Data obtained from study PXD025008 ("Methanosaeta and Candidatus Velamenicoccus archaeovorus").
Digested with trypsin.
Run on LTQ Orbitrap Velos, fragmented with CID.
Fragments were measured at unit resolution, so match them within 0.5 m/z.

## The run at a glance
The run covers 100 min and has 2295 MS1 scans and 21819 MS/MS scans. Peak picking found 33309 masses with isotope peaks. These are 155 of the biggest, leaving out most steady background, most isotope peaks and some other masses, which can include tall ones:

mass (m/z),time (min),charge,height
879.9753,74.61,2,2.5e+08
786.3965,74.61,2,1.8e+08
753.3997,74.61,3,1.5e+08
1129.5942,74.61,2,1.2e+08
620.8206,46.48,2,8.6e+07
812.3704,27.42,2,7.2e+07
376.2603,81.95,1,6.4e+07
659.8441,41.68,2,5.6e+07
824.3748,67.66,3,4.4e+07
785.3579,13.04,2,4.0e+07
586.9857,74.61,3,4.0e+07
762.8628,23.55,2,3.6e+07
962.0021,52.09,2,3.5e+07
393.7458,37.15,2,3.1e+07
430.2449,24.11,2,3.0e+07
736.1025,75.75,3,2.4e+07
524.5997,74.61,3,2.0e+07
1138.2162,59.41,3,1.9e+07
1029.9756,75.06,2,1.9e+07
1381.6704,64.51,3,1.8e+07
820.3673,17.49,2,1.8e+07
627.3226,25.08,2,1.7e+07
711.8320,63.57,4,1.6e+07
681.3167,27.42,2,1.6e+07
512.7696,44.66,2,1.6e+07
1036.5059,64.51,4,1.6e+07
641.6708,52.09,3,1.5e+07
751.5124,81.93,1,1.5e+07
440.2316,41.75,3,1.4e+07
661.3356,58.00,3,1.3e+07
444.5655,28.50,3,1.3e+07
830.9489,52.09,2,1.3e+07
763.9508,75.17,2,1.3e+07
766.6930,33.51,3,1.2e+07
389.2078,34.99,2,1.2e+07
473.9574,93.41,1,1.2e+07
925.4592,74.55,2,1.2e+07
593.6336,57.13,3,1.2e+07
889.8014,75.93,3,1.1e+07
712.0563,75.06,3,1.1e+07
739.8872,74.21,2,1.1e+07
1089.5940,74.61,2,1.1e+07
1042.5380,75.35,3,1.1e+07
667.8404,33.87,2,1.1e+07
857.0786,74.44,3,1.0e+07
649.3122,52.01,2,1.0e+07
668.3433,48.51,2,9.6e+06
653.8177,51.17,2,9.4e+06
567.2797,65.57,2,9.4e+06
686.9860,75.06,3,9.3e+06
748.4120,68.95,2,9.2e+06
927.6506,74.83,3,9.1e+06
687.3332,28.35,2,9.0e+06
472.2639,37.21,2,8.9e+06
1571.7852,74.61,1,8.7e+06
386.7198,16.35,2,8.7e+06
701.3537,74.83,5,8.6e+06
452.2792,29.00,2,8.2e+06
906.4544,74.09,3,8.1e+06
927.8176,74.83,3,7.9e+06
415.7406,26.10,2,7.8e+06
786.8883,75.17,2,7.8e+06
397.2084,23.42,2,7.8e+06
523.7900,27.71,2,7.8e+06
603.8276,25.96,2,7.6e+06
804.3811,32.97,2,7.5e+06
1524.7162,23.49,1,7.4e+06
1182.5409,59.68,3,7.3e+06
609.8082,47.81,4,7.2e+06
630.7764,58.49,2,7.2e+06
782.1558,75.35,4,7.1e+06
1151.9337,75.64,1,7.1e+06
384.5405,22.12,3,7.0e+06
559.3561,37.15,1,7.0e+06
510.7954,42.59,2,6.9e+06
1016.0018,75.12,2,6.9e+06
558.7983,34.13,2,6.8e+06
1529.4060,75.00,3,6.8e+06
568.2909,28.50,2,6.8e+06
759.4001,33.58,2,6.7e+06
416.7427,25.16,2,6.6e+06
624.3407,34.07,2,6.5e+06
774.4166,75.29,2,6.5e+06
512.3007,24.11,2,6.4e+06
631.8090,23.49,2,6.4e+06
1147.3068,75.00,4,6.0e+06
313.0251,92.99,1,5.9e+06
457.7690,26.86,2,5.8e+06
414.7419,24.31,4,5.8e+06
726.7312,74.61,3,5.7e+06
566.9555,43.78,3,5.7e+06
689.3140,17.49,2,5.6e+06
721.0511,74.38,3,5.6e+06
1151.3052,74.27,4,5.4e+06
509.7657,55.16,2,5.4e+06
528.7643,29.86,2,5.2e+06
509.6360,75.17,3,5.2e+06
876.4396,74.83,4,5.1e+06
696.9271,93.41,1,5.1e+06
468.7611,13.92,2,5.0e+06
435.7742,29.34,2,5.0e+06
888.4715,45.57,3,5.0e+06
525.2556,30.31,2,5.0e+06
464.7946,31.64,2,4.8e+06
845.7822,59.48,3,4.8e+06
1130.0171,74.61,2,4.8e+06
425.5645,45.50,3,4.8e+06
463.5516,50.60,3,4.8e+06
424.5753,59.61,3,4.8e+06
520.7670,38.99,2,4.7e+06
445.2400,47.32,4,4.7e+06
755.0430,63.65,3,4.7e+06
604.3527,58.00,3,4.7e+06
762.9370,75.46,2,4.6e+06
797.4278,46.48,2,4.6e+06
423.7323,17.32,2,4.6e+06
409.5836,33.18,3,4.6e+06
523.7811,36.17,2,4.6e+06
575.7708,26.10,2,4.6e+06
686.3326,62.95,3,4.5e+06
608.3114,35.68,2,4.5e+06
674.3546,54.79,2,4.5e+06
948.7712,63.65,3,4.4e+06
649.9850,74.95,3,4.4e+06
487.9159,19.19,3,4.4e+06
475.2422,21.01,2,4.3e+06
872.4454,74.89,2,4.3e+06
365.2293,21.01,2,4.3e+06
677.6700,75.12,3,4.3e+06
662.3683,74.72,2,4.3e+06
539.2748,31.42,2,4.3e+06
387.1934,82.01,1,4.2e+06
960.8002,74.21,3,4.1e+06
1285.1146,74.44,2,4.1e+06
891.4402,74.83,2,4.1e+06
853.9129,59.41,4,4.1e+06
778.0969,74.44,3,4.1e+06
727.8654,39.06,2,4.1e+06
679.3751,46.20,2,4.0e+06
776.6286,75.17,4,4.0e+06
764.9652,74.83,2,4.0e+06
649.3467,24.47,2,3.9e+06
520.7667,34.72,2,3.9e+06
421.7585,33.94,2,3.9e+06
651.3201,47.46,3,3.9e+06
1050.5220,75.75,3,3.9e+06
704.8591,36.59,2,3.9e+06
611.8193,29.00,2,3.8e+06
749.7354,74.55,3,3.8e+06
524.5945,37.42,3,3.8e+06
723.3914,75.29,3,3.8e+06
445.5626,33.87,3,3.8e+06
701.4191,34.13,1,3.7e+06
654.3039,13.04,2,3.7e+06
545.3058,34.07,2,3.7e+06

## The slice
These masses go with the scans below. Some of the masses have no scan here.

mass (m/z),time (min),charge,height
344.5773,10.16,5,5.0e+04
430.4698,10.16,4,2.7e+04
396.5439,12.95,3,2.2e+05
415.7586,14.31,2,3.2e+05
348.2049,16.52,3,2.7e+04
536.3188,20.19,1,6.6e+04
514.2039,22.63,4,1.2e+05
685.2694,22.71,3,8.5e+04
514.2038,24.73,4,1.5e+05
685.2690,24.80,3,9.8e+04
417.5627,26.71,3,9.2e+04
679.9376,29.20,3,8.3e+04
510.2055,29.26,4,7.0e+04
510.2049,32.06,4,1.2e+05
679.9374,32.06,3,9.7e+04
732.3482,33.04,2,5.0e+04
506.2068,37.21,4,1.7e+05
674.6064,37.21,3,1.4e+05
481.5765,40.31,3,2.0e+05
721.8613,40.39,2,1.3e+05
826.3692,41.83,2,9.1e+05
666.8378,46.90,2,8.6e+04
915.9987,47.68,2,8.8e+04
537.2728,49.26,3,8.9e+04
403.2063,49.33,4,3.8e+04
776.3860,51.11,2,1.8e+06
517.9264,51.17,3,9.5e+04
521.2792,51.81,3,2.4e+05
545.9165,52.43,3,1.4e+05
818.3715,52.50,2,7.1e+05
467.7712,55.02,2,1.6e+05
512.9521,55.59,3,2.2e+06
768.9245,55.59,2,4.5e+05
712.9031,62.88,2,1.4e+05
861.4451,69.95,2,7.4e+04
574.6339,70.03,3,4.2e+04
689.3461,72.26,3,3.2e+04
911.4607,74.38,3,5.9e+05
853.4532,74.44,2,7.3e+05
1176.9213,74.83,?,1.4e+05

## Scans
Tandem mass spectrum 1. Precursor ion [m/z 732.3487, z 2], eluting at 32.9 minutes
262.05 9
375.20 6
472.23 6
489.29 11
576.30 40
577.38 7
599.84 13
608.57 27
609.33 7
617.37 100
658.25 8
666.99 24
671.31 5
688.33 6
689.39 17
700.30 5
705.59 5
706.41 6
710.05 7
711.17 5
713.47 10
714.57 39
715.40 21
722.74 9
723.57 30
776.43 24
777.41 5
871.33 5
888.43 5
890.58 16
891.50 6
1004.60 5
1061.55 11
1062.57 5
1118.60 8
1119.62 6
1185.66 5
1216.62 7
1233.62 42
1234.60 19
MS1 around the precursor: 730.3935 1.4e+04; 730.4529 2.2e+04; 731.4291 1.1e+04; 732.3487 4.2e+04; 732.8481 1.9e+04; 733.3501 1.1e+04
Peak identities:
ion	m/z
y2 +SR	262.05
y4 +NL	489.29
y5 +S	576.30
y6 +L	689.39
y7 +S	776.43
y8 +N	890.58
y9 +N	1004.60
y10 +G	1061.55
y11 +G	1118.60
y12 +N(deam)	1233.62
y12^2+	617.37
y13^2+ +V	666.99
b7	688.33
b9 +SL	888.43
y4-17	472.23
y12-17	1216.62
y12-18^2+	608.57
b9-17	871.33
b12-17	1185.66
precursor-18^2+	723.57
y5 13C	577.38
y7 13C	777.41
y8 13C	891.50
y10 13C	1062.57
y11 13C	1119.62
y12 13C	1234.60
Best match: MVN(deam)GGNNSLSNLSR 95%

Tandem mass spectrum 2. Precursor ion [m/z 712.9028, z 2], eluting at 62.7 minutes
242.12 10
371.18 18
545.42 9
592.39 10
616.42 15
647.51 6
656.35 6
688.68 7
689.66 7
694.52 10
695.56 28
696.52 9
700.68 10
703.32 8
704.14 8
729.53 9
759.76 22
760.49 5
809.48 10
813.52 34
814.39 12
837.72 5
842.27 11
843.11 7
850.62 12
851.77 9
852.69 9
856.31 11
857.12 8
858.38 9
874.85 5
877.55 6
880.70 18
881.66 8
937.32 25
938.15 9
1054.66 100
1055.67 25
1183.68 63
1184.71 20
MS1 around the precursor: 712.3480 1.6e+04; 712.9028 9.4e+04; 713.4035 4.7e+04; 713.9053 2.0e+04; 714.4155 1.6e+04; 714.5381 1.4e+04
Peak identities:
ion	m/z
y5	545.42
y6 +A	616.42
y7 +I	729.53
y8 +E	858.38
y10 +PV	1054.66
y11 +E	1183.68
y11^2+	592.39
y12^2+ +Q	656.35
b2 +IQ	242.12
b3 +E	371.18
b7	809.48
y12-18^2+	647.51
precursor-18^2+	704.14
y10 13C	1055.67
y11 13C	1184.71
Best match: IQEPVEIAGDLLK 99%

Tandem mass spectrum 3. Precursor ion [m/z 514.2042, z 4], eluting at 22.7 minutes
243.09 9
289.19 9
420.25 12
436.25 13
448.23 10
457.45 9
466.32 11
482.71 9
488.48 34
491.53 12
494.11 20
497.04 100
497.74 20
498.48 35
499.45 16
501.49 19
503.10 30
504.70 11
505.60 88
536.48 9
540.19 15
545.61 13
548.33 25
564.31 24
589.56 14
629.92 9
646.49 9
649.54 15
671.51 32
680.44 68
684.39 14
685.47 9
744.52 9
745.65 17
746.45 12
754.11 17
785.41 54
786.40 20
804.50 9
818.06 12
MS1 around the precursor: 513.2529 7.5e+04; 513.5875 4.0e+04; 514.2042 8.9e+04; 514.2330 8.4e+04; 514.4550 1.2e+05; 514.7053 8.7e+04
Peak identities:
ion	m/z
y2 +NR	289.19
y3 +M(ox)	436.25
y4 +Q	564.31
b9^2+	629.92
b10^2+ +T	680.44
b11^2+ +M	745.65
b10-18^2+	671.51
Best match: WQDYHHM(ox)DETMQM(ox)NR 55%; alternatively WQDYHHM(ox)DETM(ox)QMNR 30%; alternatively WQDYHHMDETM(ox)QM(ox)NR 5%
Same sequence; the site is what is uncertain.

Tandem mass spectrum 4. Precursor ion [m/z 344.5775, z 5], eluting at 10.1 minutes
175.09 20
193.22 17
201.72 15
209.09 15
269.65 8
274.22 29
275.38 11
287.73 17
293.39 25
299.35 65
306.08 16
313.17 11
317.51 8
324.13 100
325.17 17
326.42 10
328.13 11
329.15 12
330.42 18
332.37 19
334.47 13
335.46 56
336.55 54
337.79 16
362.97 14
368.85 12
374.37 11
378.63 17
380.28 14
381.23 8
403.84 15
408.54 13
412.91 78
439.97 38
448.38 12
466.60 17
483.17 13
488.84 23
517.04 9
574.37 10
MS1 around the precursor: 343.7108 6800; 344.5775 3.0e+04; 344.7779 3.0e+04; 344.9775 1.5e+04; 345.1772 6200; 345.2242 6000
Peak identities:
ion	m/z
y1 +R	175.09
y2 +V	274.22
y5 +GDK	574.37
b2 +AH	209.09
b3 +D	324.13
b3-18	306.08
y8^3+ or b8^3+	299.35
y7^2+ or b7^2+	412.91
b8^2+ or y8^2+	448.38
b9^2+ or y4	517.04
Best match: AHDEKNEAHIGDKVR 99%

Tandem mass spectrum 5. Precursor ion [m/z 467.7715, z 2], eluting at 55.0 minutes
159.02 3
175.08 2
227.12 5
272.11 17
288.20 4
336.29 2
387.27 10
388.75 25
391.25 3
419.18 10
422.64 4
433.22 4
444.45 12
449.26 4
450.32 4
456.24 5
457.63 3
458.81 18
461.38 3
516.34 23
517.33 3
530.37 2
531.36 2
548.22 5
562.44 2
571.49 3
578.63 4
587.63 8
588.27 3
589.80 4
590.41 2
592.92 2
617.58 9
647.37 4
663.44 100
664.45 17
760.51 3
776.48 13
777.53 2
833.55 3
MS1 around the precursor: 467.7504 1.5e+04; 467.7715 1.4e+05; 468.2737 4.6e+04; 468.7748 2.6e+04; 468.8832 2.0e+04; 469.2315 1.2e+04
Peak identities:
ion	m/z
y1 +R	175.08
y2 +L	288.20
y3 +V	387.27
y4 +E	516.34
y5 +F	663.44
y6 +I	776.48
y6^2+	388.75
y7 +G	833.55
b2 +TG	159.02
b3 +I	272.11
b4 +F	419.18
b5 +E	548.22
b6 +V	647.37
b7 +L	760.51
b5-18	530.37
a4	391.25
precursor-18^2+	458.81
y4 13C	517.33
y5 13C	664.45
y6 13C	777.53
Best match: TGIFEVLR 99%

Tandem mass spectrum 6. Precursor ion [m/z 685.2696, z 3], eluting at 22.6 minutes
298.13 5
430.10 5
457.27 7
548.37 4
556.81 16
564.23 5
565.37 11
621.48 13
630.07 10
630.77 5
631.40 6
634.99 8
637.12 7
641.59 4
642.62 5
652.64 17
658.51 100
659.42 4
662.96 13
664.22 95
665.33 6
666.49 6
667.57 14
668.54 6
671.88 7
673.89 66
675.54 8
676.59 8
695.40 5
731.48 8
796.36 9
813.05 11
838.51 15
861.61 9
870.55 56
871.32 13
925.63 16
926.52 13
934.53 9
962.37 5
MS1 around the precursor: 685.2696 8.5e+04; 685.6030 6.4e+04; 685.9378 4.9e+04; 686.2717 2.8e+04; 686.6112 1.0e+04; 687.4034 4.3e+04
Peak identities:
ion	m/z
y4	564.23
y5 +M	695.40
y6 +T	796.36
y10^2+	662.96
y11^2+ +H	731.48
y12^2+ +Y	813.05
y13^2+ +D	870.55
y14^2+ +Q	934.53
b3 +WQD	430.10
b8^2+	565.37
b9^2+ +E	630.07
b2-17	298.13
y14-18^2+ or y7	925.63
Best match: WQDYHHM(ox)DETMQM(ox)NR 60%; alternatively WQDYHHM(ox)DETM(ox)QMNR 35%
Same sequence; the site is what is uncertain.

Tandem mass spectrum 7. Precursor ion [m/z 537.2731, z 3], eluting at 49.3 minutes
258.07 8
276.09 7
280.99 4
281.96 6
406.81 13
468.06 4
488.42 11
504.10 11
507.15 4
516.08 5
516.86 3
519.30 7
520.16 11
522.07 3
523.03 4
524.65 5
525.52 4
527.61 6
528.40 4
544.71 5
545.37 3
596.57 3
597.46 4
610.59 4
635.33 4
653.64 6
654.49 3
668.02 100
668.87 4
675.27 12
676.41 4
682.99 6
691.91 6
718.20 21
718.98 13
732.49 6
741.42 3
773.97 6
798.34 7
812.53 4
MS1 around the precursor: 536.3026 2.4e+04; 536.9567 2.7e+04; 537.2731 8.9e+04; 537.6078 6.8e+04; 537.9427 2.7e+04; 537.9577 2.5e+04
Peak identities:
ion	m/z
y2 +EK	276.09
y4 +MD	522.07
y5 +L	635.33
y6 +Y	798.34
b5	675.27
b6 +H	812.53
b6^2+	406.81
b7^2+ +Y	488.42
b8^2+ +L	544.71
b10^2+ +MD	668.02
b11^2+ +E	732.49
y2-18	258.07
y4-18	504.10
y11-18^2+	718.20
b5 13C	676.41
Best match: RLEYIHYLMDEK 99%

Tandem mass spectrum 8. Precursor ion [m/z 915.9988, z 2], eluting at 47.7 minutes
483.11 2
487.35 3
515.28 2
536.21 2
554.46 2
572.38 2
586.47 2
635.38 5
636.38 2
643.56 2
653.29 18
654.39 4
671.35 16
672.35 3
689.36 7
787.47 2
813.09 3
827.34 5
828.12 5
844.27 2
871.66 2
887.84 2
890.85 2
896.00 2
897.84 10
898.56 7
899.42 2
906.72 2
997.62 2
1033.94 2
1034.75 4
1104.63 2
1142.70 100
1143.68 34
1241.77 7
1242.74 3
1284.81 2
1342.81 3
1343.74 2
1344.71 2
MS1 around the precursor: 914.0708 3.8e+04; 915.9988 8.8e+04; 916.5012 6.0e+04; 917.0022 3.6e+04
Peak identities:
ion	m/z
y9	871.66
y12 +PSS	1142.70
y13 +V	1241.77
y14 +T	1342.81
b8	689.36
b8-18	671.35
a13	1104.63
b8-18 13C	672.35
y12 13C	1143.68
y13 13C	1242.74
y14 13C	1343.74
Best match: SGIGSSTVPSSTALAVAAVR 90%

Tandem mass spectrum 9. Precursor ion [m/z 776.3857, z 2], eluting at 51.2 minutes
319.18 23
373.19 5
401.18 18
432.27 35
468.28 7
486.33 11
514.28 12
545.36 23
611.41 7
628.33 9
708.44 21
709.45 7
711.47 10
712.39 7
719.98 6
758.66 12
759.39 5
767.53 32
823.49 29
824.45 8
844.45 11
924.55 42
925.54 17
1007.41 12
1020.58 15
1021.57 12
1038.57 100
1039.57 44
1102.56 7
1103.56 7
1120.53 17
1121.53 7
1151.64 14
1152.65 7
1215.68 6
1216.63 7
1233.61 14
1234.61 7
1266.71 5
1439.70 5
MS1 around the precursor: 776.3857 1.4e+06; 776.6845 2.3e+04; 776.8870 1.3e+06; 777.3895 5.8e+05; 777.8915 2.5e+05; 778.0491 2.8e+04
Peak identities:
ion	m/z
y3 +SGR	319.18
y4 +I	432.27
y5 +I	545.36
y6 +Y	708.44
y7 +D	823.49
y8 +T	924.55
y9 +N	1038.57
y10 +I	1151.64
y11 +D	1266.71
y13^2+ +GD	719.98
b4	401.18
b5 +I	514.28
b6 +N	628.33
b8 +TD	844.45
b9 +Y	1007.41
b10 +I	1120.53
b11 +I	1233.61
y9-18	1020.58
b6-17	611.41
b10-18	1102.56
b10-17	1103.56
b11-18	1215.68
b11-17	1216.63
a4	373.19
a5	486.33
precursor-18^2+	767.53
y6 13C	709.45
y7 13C	824.45
y8 13C	925.54
y9 13C	1039.57
b10 13C	1121.53
y10 13C	1152.65
b11 13C	1234.61
Best match: IGDDINTDYIISGR 99%

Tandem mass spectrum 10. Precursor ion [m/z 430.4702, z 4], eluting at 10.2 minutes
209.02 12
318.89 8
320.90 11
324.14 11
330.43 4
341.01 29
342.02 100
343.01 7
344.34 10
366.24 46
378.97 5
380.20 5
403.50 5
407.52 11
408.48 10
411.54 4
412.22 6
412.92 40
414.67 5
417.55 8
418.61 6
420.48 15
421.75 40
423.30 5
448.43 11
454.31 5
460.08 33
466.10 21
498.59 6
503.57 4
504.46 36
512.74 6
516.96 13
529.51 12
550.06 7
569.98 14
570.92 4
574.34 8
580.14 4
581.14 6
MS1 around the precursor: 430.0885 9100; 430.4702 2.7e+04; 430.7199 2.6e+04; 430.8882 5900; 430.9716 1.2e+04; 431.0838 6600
Same neutral mass as scan 4, in a different charge state and at about the same time. Shared peaks include that scan's b2, b3 and y5.
Peak identities:
ion	m/z
y5	574.34
y6^2+ +I	344.34
y9^2+ +EAH	512.74
y10^2+ +N	569.98
y12^3+ +EK	466.10
y13^3+ +D	504.46
b2 +AH	209.02
b3 +D	324.14
b5 +EK	581.14
b9^2+	516.96
y7^2+ or b7^2+	412.92
y8^2+ or b8^2+	448.43
Best match: AHDEKNEAHIGDKVR 99%

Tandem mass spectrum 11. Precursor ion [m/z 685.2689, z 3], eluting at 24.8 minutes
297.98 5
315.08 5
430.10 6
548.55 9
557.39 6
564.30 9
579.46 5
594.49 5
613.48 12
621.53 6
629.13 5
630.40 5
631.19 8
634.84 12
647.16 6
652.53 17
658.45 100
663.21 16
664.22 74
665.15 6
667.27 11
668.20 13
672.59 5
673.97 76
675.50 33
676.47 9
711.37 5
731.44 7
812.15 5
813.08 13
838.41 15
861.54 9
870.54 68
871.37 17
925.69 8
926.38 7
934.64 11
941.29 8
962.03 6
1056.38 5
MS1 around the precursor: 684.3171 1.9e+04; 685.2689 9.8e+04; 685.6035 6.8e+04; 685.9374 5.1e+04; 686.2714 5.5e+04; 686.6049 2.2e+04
Peak identities:
ion	m/z
y4	564.30
y5 +M(ox)	711.37
y6 +T	812.15
y7 +E	941.29
y8 +D	1056.38
y9^2+ +M	594.49
y11^2+ +HH	731.44
y12^2+ +Y	813.08
y13^2+ +D	870.54
y14^2+ +Q	934.64
b2 +WQ	315.08
b3 +D	430.10
b8^2+	557.39
b10^2+ +ET	672.59
y13-18^2+	861.54
y10^2+ or b10-18^2+	663.21
y14-18^2+ or y14-17^2+	925.69
Best match: WQDYHHMDETM(ox)QM(ox)NR 99%

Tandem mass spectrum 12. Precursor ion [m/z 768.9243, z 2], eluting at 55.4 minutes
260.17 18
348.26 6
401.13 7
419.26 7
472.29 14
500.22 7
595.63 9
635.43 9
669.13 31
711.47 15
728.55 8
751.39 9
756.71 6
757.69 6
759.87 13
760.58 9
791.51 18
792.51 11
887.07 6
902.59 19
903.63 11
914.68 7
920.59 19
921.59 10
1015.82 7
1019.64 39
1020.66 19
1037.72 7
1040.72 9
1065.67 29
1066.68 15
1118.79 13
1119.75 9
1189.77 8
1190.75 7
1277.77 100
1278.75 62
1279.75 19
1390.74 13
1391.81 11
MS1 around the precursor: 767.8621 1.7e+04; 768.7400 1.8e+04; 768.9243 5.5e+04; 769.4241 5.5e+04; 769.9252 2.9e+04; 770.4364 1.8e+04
Peak identities:
ion	m/z
y2 +LK	260.17
y4 +PD	472.29
y5 +Y	635.43
y6 +R	791.51
y7 +E	920.59
y8 +V	1019.64
y9 +V	1118.79
y10 +A	1189.77
y10^2+	595.63
y11^2+ +F	669.13
b3 +SLF	348.26
b4 +A	419.26
b8	902.59
b9 +Y	1065.67
b11 +PD	1277.77
b12 +L	1390.74
b5-18	500.22
b7-18	728.55
a9	1037.72
precursor-18^2+	759.87
y6 13C	792.51
b8 13C	903.63
y7 13C	921.59
y8 13C	1020.66
b9 13C	1066.68
y9 13C	1119.75
y10 13C	1190.75
b11 13C	1278.75
b12 13C	1391.81
Best match: SLFAVVERYPDLK 99%

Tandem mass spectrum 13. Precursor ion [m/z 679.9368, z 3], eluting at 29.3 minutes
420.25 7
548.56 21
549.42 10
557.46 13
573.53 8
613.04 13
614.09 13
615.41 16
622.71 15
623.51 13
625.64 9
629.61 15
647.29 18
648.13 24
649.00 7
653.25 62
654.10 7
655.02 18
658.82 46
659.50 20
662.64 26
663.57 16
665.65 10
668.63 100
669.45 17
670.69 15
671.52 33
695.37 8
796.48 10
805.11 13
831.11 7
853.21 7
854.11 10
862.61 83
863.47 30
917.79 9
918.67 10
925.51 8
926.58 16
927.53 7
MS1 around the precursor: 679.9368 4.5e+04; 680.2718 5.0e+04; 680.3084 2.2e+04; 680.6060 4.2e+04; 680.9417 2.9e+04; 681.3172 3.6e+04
Against scan 11, this peptide measures about 16.00 Da lighter. Recurring here: that scan's b8^2+. Shifted by that mass, divided by the ion's charge: scan 11's y5 to 695.37, y6 to 796.48, y7 to 925.51, y12^2+ to 805.11, y13^2+ to 862.61.
Peak identities:
ion	m/z
y3 +MNR	420.25
y5 +M(ox)Q	695.37
y6 +T	796.48
y7 +E	925.51
y10^2+ +HMD	655.02
y12^2+ +YH	805.11
y13^2+ +D	862.61
y14^2+ +Q	926.58
b8^2+	557.46
Best match: WQDYHHMDETM(ox)QMNR 85%; alternatively WQDYHHMDETMQM(ox)NR 10%
Same sequence; the site is what is uncertain.

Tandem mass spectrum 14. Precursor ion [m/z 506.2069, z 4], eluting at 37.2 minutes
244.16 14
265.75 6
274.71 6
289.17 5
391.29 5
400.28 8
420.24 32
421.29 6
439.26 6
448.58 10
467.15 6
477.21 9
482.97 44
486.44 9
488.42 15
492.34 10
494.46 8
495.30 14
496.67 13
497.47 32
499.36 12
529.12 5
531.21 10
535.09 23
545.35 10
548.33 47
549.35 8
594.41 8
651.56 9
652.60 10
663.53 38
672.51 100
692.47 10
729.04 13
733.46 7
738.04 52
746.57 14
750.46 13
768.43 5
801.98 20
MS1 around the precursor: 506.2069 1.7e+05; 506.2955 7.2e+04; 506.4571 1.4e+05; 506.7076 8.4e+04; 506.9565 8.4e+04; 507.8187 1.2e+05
Peak identities:
ion	m/z
y2 +NR	289.17
y3 +M	420.24
y4 +Q	548.33
y4^2+	274.71
b10^2+	672.51
b11^2+ +M	738.04
b11^3+	492.34
b12^2+ +Q	801.98
b12^3+	535.09
y4-17	531.21
b10-18^2+	663.53
b11-18^2+	729.04
y3 13C	421.29
y4 13C	549.35
Best match: WQDYHHMDETMQMNR 95%

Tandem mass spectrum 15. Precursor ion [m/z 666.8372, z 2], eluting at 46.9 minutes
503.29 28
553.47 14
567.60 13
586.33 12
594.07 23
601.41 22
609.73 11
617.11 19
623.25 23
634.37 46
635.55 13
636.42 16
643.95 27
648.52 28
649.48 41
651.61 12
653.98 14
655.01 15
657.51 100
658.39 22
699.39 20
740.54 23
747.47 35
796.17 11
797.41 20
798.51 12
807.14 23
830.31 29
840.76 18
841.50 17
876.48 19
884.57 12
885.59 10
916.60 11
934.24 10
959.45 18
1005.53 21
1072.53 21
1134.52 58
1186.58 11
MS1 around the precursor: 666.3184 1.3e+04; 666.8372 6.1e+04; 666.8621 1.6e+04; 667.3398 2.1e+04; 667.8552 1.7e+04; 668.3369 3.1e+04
Peak identities:
ion	m/z
y4	503.29
y5 +M	634.37
y6 +L	747.47
y7 +E	876.48
y8 +E	1005.53
y9 +E	1134.52
b5	586.33
b6 +L	699.39
b7 +M	830.31
b8 +E	959.45
b9 +L	1072.53
b10 +N	1186.58
precursor-18^2+	657.51
y5 13C	635.55
Best match: VVEEELMELNK 99%

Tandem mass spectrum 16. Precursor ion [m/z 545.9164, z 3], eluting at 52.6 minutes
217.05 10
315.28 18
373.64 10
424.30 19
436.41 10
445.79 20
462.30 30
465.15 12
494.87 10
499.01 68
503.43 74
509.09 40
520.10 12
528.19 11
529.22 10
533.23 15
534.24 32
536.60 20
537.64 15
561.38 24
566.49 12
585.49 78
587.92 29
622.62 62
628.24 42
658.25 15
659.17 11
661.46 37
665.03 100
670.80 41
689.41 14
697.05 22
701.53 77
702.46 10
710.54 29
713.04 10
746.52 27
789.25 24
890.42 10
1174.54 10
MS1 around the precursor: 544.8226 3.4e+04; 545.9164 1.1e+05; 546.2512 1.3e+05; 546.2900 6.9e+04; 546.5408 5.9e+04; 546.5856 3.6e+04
Peak identities:
ion	m/z
y3 +APK	315.28
y4 +F	462.30
y5 +V	561.38
y6 +Q	689.41
y7 +G	746.52
y7^2+	373.64
y8^2+ +T	424.30
y12^2+	710.54
b2 +SE	217.05
b5 +YYD	658.25
b6 +M	789.25
b7 +T	890.42
b7^2+	445.79
b10 +GQV	1174.54
b10^2+	587.92
b11^2+ +F	661.46
b12^2+ +A	697.05
y12-18^2+	701.53
Best match: SEYYDMTGQVFAPK 99%

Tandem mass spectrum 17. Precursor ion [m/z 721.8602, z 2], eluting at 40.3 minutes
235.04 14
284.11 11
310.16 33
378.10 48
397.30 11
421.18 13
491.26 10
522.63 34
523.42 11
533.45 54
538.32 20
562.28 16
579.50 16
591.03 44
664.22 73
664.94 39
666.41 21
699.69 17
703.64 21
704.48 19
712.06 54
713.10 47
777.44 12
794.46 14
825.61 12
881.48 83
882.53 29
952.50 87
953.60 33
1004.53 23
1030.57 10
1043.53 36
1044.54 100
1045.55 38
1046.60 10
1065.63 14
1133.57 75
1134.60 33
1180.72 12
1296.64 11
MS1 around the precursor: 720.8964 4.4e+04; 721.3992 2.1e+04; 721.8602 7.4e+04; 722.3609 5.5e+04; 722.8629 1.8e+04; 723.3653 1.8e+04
Peak identities:
ion	m/z
y2 +YK	310.16
y4 +VE	538.32
y5 +K	666.41
y6 +Q	794.46
y7 +S	881.48
y8 +A	952.50
y9 +L	1065.63
y9^2+	533.45
y10 +D	1180.72
y10^2+	591.03
y11^2+ +F	664.22
b3 +DFD	378.10
b4 +L	491.26
b5 +A	562.28
b9	1004.53
b10 +E	1133.57
b11 +Y	1296.64
y3-18	421.18
a2	235.04
b7 or y6-17	777.44
y7 13C	882.53
y8 13C	953.60
b10 13C	1134.60
Best match: DFDLASQKVEYK 99%

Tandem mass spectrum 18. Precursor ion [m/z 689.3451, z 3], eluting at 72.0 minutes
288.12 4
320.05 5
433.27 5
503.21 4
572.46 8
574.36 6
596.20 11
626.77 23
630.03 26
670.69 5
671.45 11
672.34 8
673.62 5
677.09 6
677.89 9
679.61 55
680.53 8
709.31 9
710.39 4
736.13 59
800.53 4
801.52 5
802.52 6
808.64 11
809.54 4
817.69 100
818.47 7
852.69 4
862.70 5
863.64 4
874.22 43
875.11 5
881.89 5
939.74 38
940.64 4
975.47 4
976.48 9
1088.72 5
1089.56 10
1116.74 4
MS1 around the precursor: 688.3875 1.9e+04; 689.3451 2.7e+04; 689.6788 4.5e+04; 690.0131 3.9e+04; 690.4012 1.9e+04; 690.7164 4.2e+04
Peak identities:
ion	m/z
y10^2+	572.46
y11^2+ +D	630.03
y12^2+ +V	679.61
y13^2+ +L	736.13
y14^2+ +Y	817.69
y15^2+ +L	874.22
y16^2+ +M	939.74
y16^3+	626.77
b3 +GMM	320.05
b4 +L	433.27
b5 +Y	596.20
b6 +L	709.31
y14-18^2+ or b7	808.64
b6 13C	710.39
Best match: GMMLYLVDENGIIFHTGR 90%

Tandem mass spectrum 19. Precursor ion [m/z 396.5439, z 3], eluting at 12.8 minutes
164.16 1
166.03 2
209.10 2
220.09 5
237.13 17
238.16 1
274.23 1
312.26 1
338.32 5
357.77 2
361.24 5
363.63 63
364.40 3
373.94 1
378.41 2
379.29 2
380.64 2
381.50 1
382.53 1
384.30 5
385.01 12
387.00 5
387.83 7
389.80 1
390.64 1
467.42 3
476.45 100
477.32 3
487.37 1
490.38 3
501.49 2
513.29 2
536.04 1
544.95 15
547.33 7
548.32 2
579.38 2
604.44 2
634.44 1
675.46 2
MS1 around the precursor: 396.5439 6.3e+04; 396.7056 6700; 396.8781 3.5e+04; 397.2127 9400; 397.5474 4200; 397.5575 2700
Peak identities:
ion	m/z
y3 +SVR	361.24
y4 +E	490.38
y5 +G	547.33
y6 +K	675.46
y6^2+	338.32
y8^2+ +FE	476.45
y9^2+ +H	544.95
y9^3+	363.63
b2 +VH	237.13
b3 +F	384.30
b4 +E	513.29
y8-18^2+	467.42
a2	209.10
y5 13C	548.32
Best match: VHFEKGESVR 99%

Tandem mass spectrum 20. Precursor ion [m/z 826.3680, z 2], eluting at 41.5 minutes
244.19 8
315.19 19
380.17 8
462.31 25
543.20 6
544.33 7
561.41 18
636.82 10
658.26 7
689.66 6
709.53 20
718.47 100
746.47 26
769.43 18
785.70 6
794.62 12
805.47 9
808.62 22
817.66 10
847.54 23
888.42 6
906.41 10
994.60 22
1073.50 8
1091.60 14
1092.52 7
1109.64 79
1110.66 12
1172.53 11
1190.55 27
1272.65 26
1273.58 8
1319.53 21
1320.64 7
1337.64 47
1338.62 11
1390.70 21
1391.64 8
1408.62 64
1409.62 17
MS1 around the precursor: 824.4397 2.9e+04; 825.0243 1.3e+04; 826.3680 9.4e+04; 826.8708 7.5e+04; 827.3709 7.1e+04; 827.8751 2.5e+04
Compared with scan 16, this peptide measures about 15.99 Da heavier. Shared peaks include that scan's b5, y3, y4, y5, y6 and y7. Shifted by that mass, divided by the ion's charge: that scan's b6 to 805.47, b7 to 906.41, b10 to 1190.55, y12^2+ to 718.47.
Peak identities:
ion	m/z
y2 +PK	244.19
y3 +A	315.19
y4 +F	462.31
y5 +V	561.41
y6 +Q	689.66
y7 +G	746.47
y8 +T	847.54
y9 +M(ox)	994.60
y10 +D	1109.64
y11 +Y	1272.65
y11^2+	636.82
y12^2+ +Y	718.47
b3 +SEY	380.17
b4 +Y	543.20
b5 +D	658.26
b6 +M(ox)	805.47
b7 +T	906.41
b10 +GQV	1190.55
b11 +F	1337.64
b12 +A	1408.62
y5-17	544.33
y12-18^2+	709.53
b7-18	888.42
b9-18	1073.50
b10-18	1172.53
b11-18	1319.53
b12-18	1390.70
y10-18 or b9	1091.60
precursor-18^2+	817.66
y10 13C	1110.66
y11 13C	1273.58
b11 13C	1338.62
b12 13C	1409.62
Best match: SEYYDM(ox)TGQVFAPK 99%

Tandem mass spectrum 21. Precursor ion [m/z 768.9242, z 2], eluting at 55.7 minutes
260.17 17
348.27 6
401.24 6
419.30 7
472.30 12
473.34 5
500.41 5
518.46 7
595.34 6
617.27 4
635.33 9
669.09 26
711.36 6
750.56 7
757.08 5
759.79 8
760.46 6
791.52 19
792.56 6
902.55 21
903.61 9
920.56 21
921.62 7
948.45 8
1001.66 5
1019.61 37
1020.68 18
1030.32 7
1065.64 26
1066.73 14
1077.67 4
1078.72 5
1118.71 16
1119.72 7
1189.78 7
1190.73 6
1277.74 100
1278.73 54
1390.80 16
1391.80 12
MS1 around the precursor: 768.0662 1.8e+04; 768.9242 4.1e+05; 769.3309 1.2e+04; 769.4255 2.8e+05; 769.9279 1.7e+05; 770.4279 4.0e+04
Same precursor as scan 12 and at about the same time. Shared peaks include that scan's y5, y6, y7, y8, y9, y10, y10^2+ and y11^2+.
Peak identities:
ion	m/z
y2 +LK	260.17
y4 +PD	472.30
y5 +Y	635.33
y6 +R	791.52
y7 +E	920.56
y8 +V	1019.61
y9 +V	1118.71
y10 +A	1189.78
y10^2+	595.34
y11^2+ +F	669.09
b3 +SLF	348.27
b4 +A	419.30
b5 +V	518.46
b8 +VER	902.55
b9 +Y	1065.64
b11 +PD	1277.74
b12 +L	1390.80
y8-18	1001.66
b4-18	401.24
b5-18	500.41
y4 13C	473.34
y6 13C	792.56
b8 13C	903.61
y7 13C	921.62
y8 13C	1020.68
b9 13C	1066.73
y9 13C	1119.72
y10 13C	1190.73
b11 13C	1278.73
b12 13C	1391.80
Best match: SLFAVVERYPDLK 99%

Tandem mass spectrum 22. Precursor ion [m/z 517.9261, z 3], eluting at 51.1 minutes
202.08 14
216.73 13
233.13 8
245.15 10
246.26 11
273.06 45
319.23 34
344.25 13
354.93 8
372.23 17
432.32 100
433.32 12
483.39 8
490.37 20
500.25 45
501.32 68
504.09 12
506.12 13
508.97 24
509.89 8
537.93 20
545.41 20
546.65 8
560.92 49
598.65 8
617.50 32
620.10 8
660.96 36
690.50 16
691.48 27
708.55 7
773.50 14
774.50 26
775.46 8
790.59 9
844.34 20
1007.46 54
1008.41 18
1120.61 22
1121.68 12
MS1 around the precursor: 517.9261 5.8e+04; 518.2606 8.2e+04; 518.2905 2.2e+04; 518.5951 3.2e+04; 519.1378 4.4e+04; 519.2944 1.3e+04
The same neutral mass as scan 9, at another charge and at about the same time. The peaks in common include scan 9's b8, b9, b10, y3, y4, y5 and y6.
Peak identities:
ion	m/z
y3 +SGR	319.23
y4 +I	432.32
y4^2+	216.73
y5 +I	545.41
y6 +Y	708.55
y6^2+	354.93
b8	844.34
b9 +Y	1007.46
b9^2+	504.09
b10 +I	1120.61
b10^2+	560.92
b11^2+ +I	617.50
b12^2+ +S	660.96
y6-18	690.50
y12^2+ or y6-17	691.48
y4 13C	433.32
b9 13C	1008.41
b10 13C	1121.68
Best match: IGDDINTDYIISGR 90%

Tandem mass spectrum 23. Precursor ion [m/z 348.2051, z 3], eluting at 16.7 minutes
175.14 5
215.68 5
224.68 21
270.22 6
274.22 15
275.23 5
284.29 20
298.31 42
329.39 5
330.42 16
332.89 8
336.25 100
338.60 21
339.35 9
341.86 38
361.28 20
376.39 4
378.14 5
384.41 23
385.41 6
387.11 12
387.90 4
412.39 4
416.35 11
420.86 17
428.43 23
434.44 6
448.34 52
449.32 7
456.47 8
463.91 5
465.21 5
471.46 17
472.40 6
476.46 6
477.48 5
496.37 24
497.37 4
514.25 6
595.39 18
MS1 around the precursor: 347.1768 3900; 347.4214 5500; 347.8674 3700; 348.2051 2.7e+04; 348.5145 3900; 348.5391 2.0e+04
Peak identities:
ion	m/z
y1 +R	175.14
y2 +V	274.22
y3 +S	361.28
y4 +S	448.34
y4^2+	224.68
y6^2+ +EV	338.60
b2 +IR	270.22
b4 +PE	496.37
b5 +V	595.39
b5^2+	298.31
b6^2+ +S	341.86
y8-18^2+	456.47
a3	339.35
y4 13C	449.32
b4 13C	497.37
Best match: IRPEVSSVR 99%

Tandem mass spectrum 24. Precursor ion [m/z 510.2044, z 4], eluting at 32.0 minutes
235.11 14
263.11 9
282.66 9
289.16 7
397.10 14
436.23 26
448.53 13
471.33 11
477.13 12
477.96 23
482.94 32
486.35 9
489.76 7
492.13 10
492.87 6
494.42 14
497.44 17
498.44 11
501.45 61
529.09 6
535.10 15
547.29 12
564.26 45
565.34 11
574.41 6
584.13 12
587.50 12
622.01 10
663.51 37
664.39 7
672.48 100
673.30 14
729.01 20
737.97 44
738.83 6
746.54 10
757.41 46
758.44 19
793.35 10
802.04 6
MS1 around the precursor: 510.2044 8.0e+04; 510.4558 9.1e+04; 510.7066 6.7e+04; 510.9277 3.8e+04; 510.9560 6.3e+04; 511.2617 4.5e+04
Relative to scan 14, this peptide measures about 15.99 Da heavier. Recurring here: scan 14's b10^2+, b11^2+, b12^2+, b12^3+ and y2. Moved by the same mass, divided by the ion's charge: that scan's y3 to 436.23, y4 to 564.26, y4^2+ to 282.66.
Peak identities:
ion	m/z
y2 +NR	289.16
y3 +M(ox)	436.23
y4 +Q	564.26
y4^2+	282.66
y11^3+	482.94
b10^2+	672.48
b11^2+ +M	737.97
b12^2+ +Q	802.04
b12^3+	535.10
b13^3+ +M(ox)	584.13
y4-17	547.29
b10-18^2+	663.51
b11-18^2+	729.01
b9^2+ or b14^3+	622.01
y4 13C	565.34
Best match: WQDYHHMDETMQM(ox)NR 90%

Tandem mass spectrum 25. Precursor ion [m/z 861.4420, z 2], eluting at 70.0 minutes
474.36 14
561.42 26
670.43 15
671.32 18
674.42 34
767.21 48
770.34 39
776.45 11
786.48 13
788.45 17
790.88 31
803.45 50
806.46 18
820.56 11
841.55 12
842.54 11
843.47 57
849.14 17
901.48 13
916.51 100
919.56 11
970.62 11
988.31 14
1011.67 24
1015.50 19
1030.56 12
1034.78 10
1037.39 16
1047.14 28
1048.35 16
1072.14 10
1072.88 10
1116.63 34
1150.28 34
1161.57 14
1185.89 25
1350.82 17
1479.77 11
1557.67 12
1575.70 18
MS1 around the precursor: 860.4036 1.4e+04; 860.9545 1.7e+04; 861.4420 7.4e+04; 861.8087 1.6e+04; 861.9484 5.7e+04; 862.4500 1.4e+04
Peak identities:
ion	m/z
y4	474.36
y5 +S	561.42
y6 +L	674.42
y7 +E	803.45
y8 +L	916.51
y9 +V	1015.50
y10 +T	1116.63
y12 +SM(ox)	1350.82
y13 +E	1479.77
b7	806.46
b8 +L	919.56
b10 +EL	1161.57
b14	1575.70
y7-17	786.48
b7-18	788.45
b8-18	901.48
b9-18	1030.56
b14-18	1557.67
Best match: EIESM(ox)TVLELSDLVK 90%

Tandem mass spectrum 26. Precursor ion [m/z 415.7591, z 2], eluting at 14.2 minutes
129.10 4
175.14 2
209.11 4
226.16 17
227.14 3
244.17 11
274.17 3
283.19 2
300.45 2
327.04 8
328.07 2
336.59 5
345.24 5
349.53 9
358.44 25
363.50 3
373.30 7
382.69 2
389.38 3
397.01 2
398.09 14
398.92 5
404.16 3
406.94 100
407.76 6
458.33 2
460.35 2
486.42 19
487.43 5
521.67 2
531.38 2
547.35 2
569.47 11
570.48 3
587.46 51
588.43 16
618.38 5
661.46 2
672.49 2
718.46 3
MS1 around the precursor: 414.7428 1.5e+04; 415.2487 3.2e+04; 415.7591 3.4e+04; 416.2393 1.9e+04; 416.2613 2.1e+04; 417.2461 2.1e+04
Peak identities:
ion	m/z
y1 +R	175.14
y2 +V	274.17
y3 +V	373.30
y4 +L	486.42
y5 +T	587.46
y6^2+ +K	358.44
b2 +DK	244.17
b3 +T	345.24
b4 +L	458.33
y5-18	569.47
y6-18^2+	349.53
b2-18	226.16
precursor-18^2+	406.94
y4 13C	487.43
y5 13C	588.43
Best match: DKTLVVR 99%

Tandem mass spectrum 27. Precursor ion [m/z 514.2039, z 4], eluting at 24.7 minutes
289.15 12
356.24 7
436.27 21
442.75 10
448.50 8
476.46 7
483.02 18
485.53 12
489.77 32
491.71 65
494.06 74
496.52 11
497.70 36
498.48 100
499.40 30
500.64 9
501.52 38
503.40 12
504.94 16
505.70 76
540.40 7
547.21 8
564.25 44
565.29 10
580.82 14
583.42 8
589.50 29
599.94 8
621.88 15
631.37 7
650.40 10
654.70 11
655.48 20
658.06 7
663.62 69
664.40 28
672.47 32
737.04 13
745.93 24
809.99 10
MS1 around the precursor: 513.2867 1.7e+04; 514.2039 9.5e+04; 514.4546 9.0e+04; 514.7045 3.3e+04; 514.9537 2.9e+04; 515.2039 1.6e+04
Compared with scan 24, this peptide measures about 16.00 Da heavier. Shared peaks include that scan's b10^2+, y2, y3 and y4. Moved by the same mass, divided by the ion's charge: scan 24's b11^2+ to 745.93, b12^2+ to 809.99, b12^3+ to 540.40, b13^3+ to 589.50.
Peak identities:
ion	m/z
y2 +NR	289.15
y3 +M(ox)	436.27
y4 +Q	564.25
y5^2+ +M(ox)	356.24
y13^3+	580.82
b9^2+	621.88
b10^2+ +T	672.47
b11^2+ +M(ox)	745.93
b11^3+	497.70
b12^2+ +Q	809.99
b12^3+	540.40
b13^3+ +M(ox)	589.50
y4-17	547.21
y4 13C	565.29
Best match: WQDYHHMDETM(ox)QM(ox)NR 80%; alternatively WQDYHHM(ox)DETMQM(ox)NR 15%
Same sequence; the site is what is uncertain.

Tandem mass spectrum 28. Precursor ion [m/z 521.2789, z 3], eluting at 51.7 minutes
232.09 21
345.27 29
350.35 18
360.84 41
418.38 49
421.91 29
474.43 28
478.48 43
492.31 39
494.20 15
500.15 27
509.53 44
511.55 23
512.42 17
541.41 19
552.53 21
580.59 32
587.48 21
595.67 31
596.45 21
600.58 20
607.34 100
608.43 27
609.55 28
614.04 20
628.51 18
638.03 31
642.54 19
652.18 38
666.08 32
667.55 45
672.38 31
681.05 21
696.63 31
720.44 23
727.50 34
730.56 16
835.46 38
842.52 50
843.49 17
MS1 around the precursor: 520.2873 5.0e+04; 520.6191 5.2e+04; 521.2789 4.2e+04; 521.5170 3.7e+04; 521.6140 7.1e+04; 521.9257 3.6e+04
Peak identities:
ion	m/z
y2 +GR	232.09
y3 +L	345.27
y4 +M(ox)	492.31
y5 +D	607.34
y6 +L	720.44
y6^2+	360.84
y7 +D	835.46
y7^2+	418.38
y9^2+ +SV	511.55
y12^2+ +KLE	696.63
b5	541.41
b6 +S	628.51
b7 +V	727.50
b8 +D	842.52
b8^2+	421.91
b9^2+ +L	478.48
b11^2+ +DM(ox)	609.55
b12^2+ +L	666.08
b11-18^2+	600.58
y5 13C	608.43
b8 13C	843.49
Best match: GIKLESVDLDM(ox)LGR 99%

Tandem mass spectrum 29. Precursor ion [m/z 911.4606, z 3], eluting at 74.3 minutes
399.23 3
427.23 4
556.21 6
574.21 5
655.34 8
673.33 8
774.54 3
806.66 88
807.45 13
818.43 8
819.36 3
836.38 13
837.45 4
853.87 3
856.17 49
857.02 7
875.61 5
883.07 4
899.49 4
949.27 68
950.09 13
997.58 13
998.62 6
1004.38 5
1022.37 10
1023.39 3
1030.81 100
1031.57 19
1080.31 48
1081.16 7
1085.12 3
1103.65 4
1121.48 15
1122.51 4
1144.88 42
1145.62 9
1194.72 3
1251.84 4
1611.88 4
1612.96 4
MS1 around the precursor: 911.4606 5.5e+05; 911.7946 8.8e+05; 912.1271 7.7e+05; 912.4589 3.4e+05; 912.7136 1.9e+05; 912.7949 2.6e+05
Peak identities:
ion	m/z
y9	997.58
y15	1611.88
y15^2+	806.66
y16^2+ +V	856.17
y17^2+ +W	949.27
y18^2+ +Y	1030.81
y19^2+ +V	1080.31
y20^2+ +E	1144.88
y22^2+ +DV	1251.84
b5	574.21
b6 +V	673.33
b7 +Y	836.38
b8 +W	1022.37
b9 +V	1121.48
b4-18	427.23
b5-18	556.21
b6-18	655.34
b7-18	818.43
b8-18	1004.38
b7-18 13C	819.36
b7 13C	837.45
y9 13C	998.62
b8 13C	1023.39
b9 13C	1122.51
y15 13C	1612.96
Best match: ETDVEVYWVPGAFEIPTVAM(ox)HVVK 90%

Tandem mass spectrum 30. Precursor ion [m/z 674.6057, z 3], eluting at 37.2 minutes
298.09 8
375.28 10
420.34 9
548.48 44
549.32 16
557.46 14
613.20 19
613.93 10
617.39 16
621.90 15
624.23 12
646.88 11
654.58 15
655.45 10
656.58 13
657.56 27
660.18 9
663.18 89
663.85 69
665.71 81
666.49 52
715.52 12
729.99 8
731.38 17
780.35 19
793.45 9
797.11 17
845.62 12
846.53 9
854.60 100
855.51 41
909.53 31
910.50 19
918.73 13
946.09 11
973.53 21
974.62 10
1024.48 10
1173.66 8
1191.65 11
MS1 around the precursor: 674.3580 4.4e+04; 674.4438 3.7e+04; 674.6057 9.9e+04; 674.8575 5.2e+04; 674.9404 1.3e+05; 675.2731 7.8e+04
Against scan 13, the neutral mass is about 15.99 Da lighter. The peaks in common include that scan's b8^2+ and y3. Shifted by that mass, divided by the ion's charge: scan 13's y6 to 780.35, y7 to 909.53, y10^2+ to 646.88, y12^2+ to 797.11, y13^2+ to 854.60.
Peak identities:
ion	m/z
y3 +MNR	420.34
y4 +Q	548.48
y6 +TM	780.35
y7 +E	909.53
y8 +D	1024.48
y10^2+ +HM	646.88
y11^2+ +H	715.52
y12^2+ +Y	797.11
y13^2+ +D	854.60
y14^2+ +Q	918.73
b8^2+	557.46
b9^2+ +E	621.90
y13-18^2+	845.62
b2-17	298.09
y4 13C	549.32
y7 13C	910.50
Best match: WQDYHHMDETMQMNR 99%

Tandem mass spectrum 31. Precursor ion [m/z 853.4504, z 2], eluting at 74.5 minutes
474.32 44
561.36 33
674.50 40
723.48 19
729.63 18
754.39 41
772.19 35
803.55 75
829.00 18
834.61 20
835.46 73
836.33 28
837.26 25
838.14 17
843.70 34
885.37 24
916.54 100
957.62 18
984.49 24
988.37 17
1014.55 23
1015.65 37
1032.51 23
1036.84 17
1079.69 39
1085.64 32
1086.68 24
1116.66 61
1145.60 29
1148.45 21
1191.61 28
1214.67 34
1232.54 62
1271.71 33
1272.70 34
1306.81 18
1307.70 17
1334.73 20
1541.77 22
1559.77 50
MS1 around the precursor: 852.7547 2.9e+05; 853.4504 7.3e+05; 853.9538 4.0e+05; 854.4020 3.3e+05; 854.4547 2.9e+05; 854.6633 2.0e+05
Relative to scan 25, the neutral mass is about 15.98 Da lighter. Recurring here: that scan's y4, y5, y6, y7, y8, y9 and y10. Moved by the same mass: that scan's b10 to 1145.60, b14 to 1559.77, y12 to 1334.73.
Peak identities:
ion	m/z
y4	474.32
y5 +S	561.36
y6 +L	674.50
y7 +E	803.55
y8 +L	916.54
y9 +V	1015.65
y10 +T	1116.66
y12 +SM	1334.73
b9	1032.51
b10 +L	1145.60
b11 +S	1232.54
b14 +DLV	1559.77
y13-18^2+	723.48
b8-18	885.37
b9-18	1014.55
b11-18	1214.67
b14-18	1541.77
Best match: EIESMTVLELSDLVK 99%

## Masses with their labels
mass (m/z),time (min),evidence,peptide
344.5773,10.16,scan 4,AHDEKNEAHIGDKVR
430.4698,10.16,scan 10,AHDEKNEAHIGDKVR
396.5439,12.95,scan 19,VHFEKGESVR
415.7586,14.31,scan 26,DKTLVVR
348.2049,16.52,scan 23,IRPEVSSVR
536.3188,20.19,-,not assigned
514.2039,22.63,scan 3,WQDYHHM(ox)DETMQM(ox)NR (site uncertain)
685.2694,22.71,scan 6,WQDYHHM(ox)DETMQM(ox)NR (site uncertain)
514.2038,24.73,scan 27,WQDYHHMDETM(ox)QM(ox)NR (site uncertain)
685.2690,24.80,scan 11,WQDYHHMDETM(ox)QM(ox)NR
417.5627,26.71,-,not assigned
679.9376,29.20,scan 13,WQDYHHMDETM(ox)QMNR (site uncertain)
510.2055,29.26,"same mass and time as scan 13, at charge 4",WQDYHHMDETM(ox)QMNR (site uncertain)
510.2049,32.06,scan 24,WQDYHHMDETMQM(ox)NR
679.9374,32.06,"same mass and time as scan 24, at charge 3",WQDYHHMDETMQM(ox)NR
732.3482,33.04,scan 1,MVN(deam)GGNNSLSNLSR
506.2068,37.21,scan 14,WQDYHHMDETMQMNR
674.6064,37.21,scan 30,WQDYHHMDETMQMNR
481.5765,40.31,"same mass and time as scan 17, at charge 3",DFDLASQKVEYK
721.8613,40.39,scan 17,DFDLASQKVEYK
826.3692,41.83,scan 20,SEYYDM(ox)TGQVFAPK
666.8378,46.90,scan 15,VVEEELMELNK
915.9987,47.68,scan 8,SGIGSSTVPSSTALAVAAVR
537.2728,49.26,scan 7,RLEYIHYLMDEK
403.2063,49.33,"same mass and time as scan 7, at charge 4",RLEYIHYLMDEK
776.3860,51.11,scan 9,IGDDINTDYIISGR
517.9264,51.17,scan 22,IGDDINTDYIISGR
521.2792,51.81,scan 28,GIKLESVDLDM(ox)LGR
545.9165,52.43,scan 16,SEYYDMTGQVFAPK
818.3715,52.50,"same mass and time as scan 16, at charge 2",SEYYDMTGQVFAPK
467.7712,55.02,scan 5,TGIFEVLR
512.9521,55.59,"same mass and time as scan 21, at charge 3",SLFAVVERYPDLK
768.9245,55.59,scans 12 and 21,SLFAVVERYPDLK
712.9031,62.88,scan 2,IQEPVEIAGDLLK
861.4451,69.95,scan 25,EIESM(ox)TVLELSDLVK
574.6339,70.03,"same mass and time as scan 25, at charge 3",EIESM(ox)TVLELSDLVK
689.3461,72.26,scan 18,GMMLYLVDENGIIFHTGR
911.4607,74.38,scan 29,ETDVEVYWVPGAFEIPTVAM(ox)HVVK
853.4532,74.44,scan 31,EIESMTVLELSDLVK
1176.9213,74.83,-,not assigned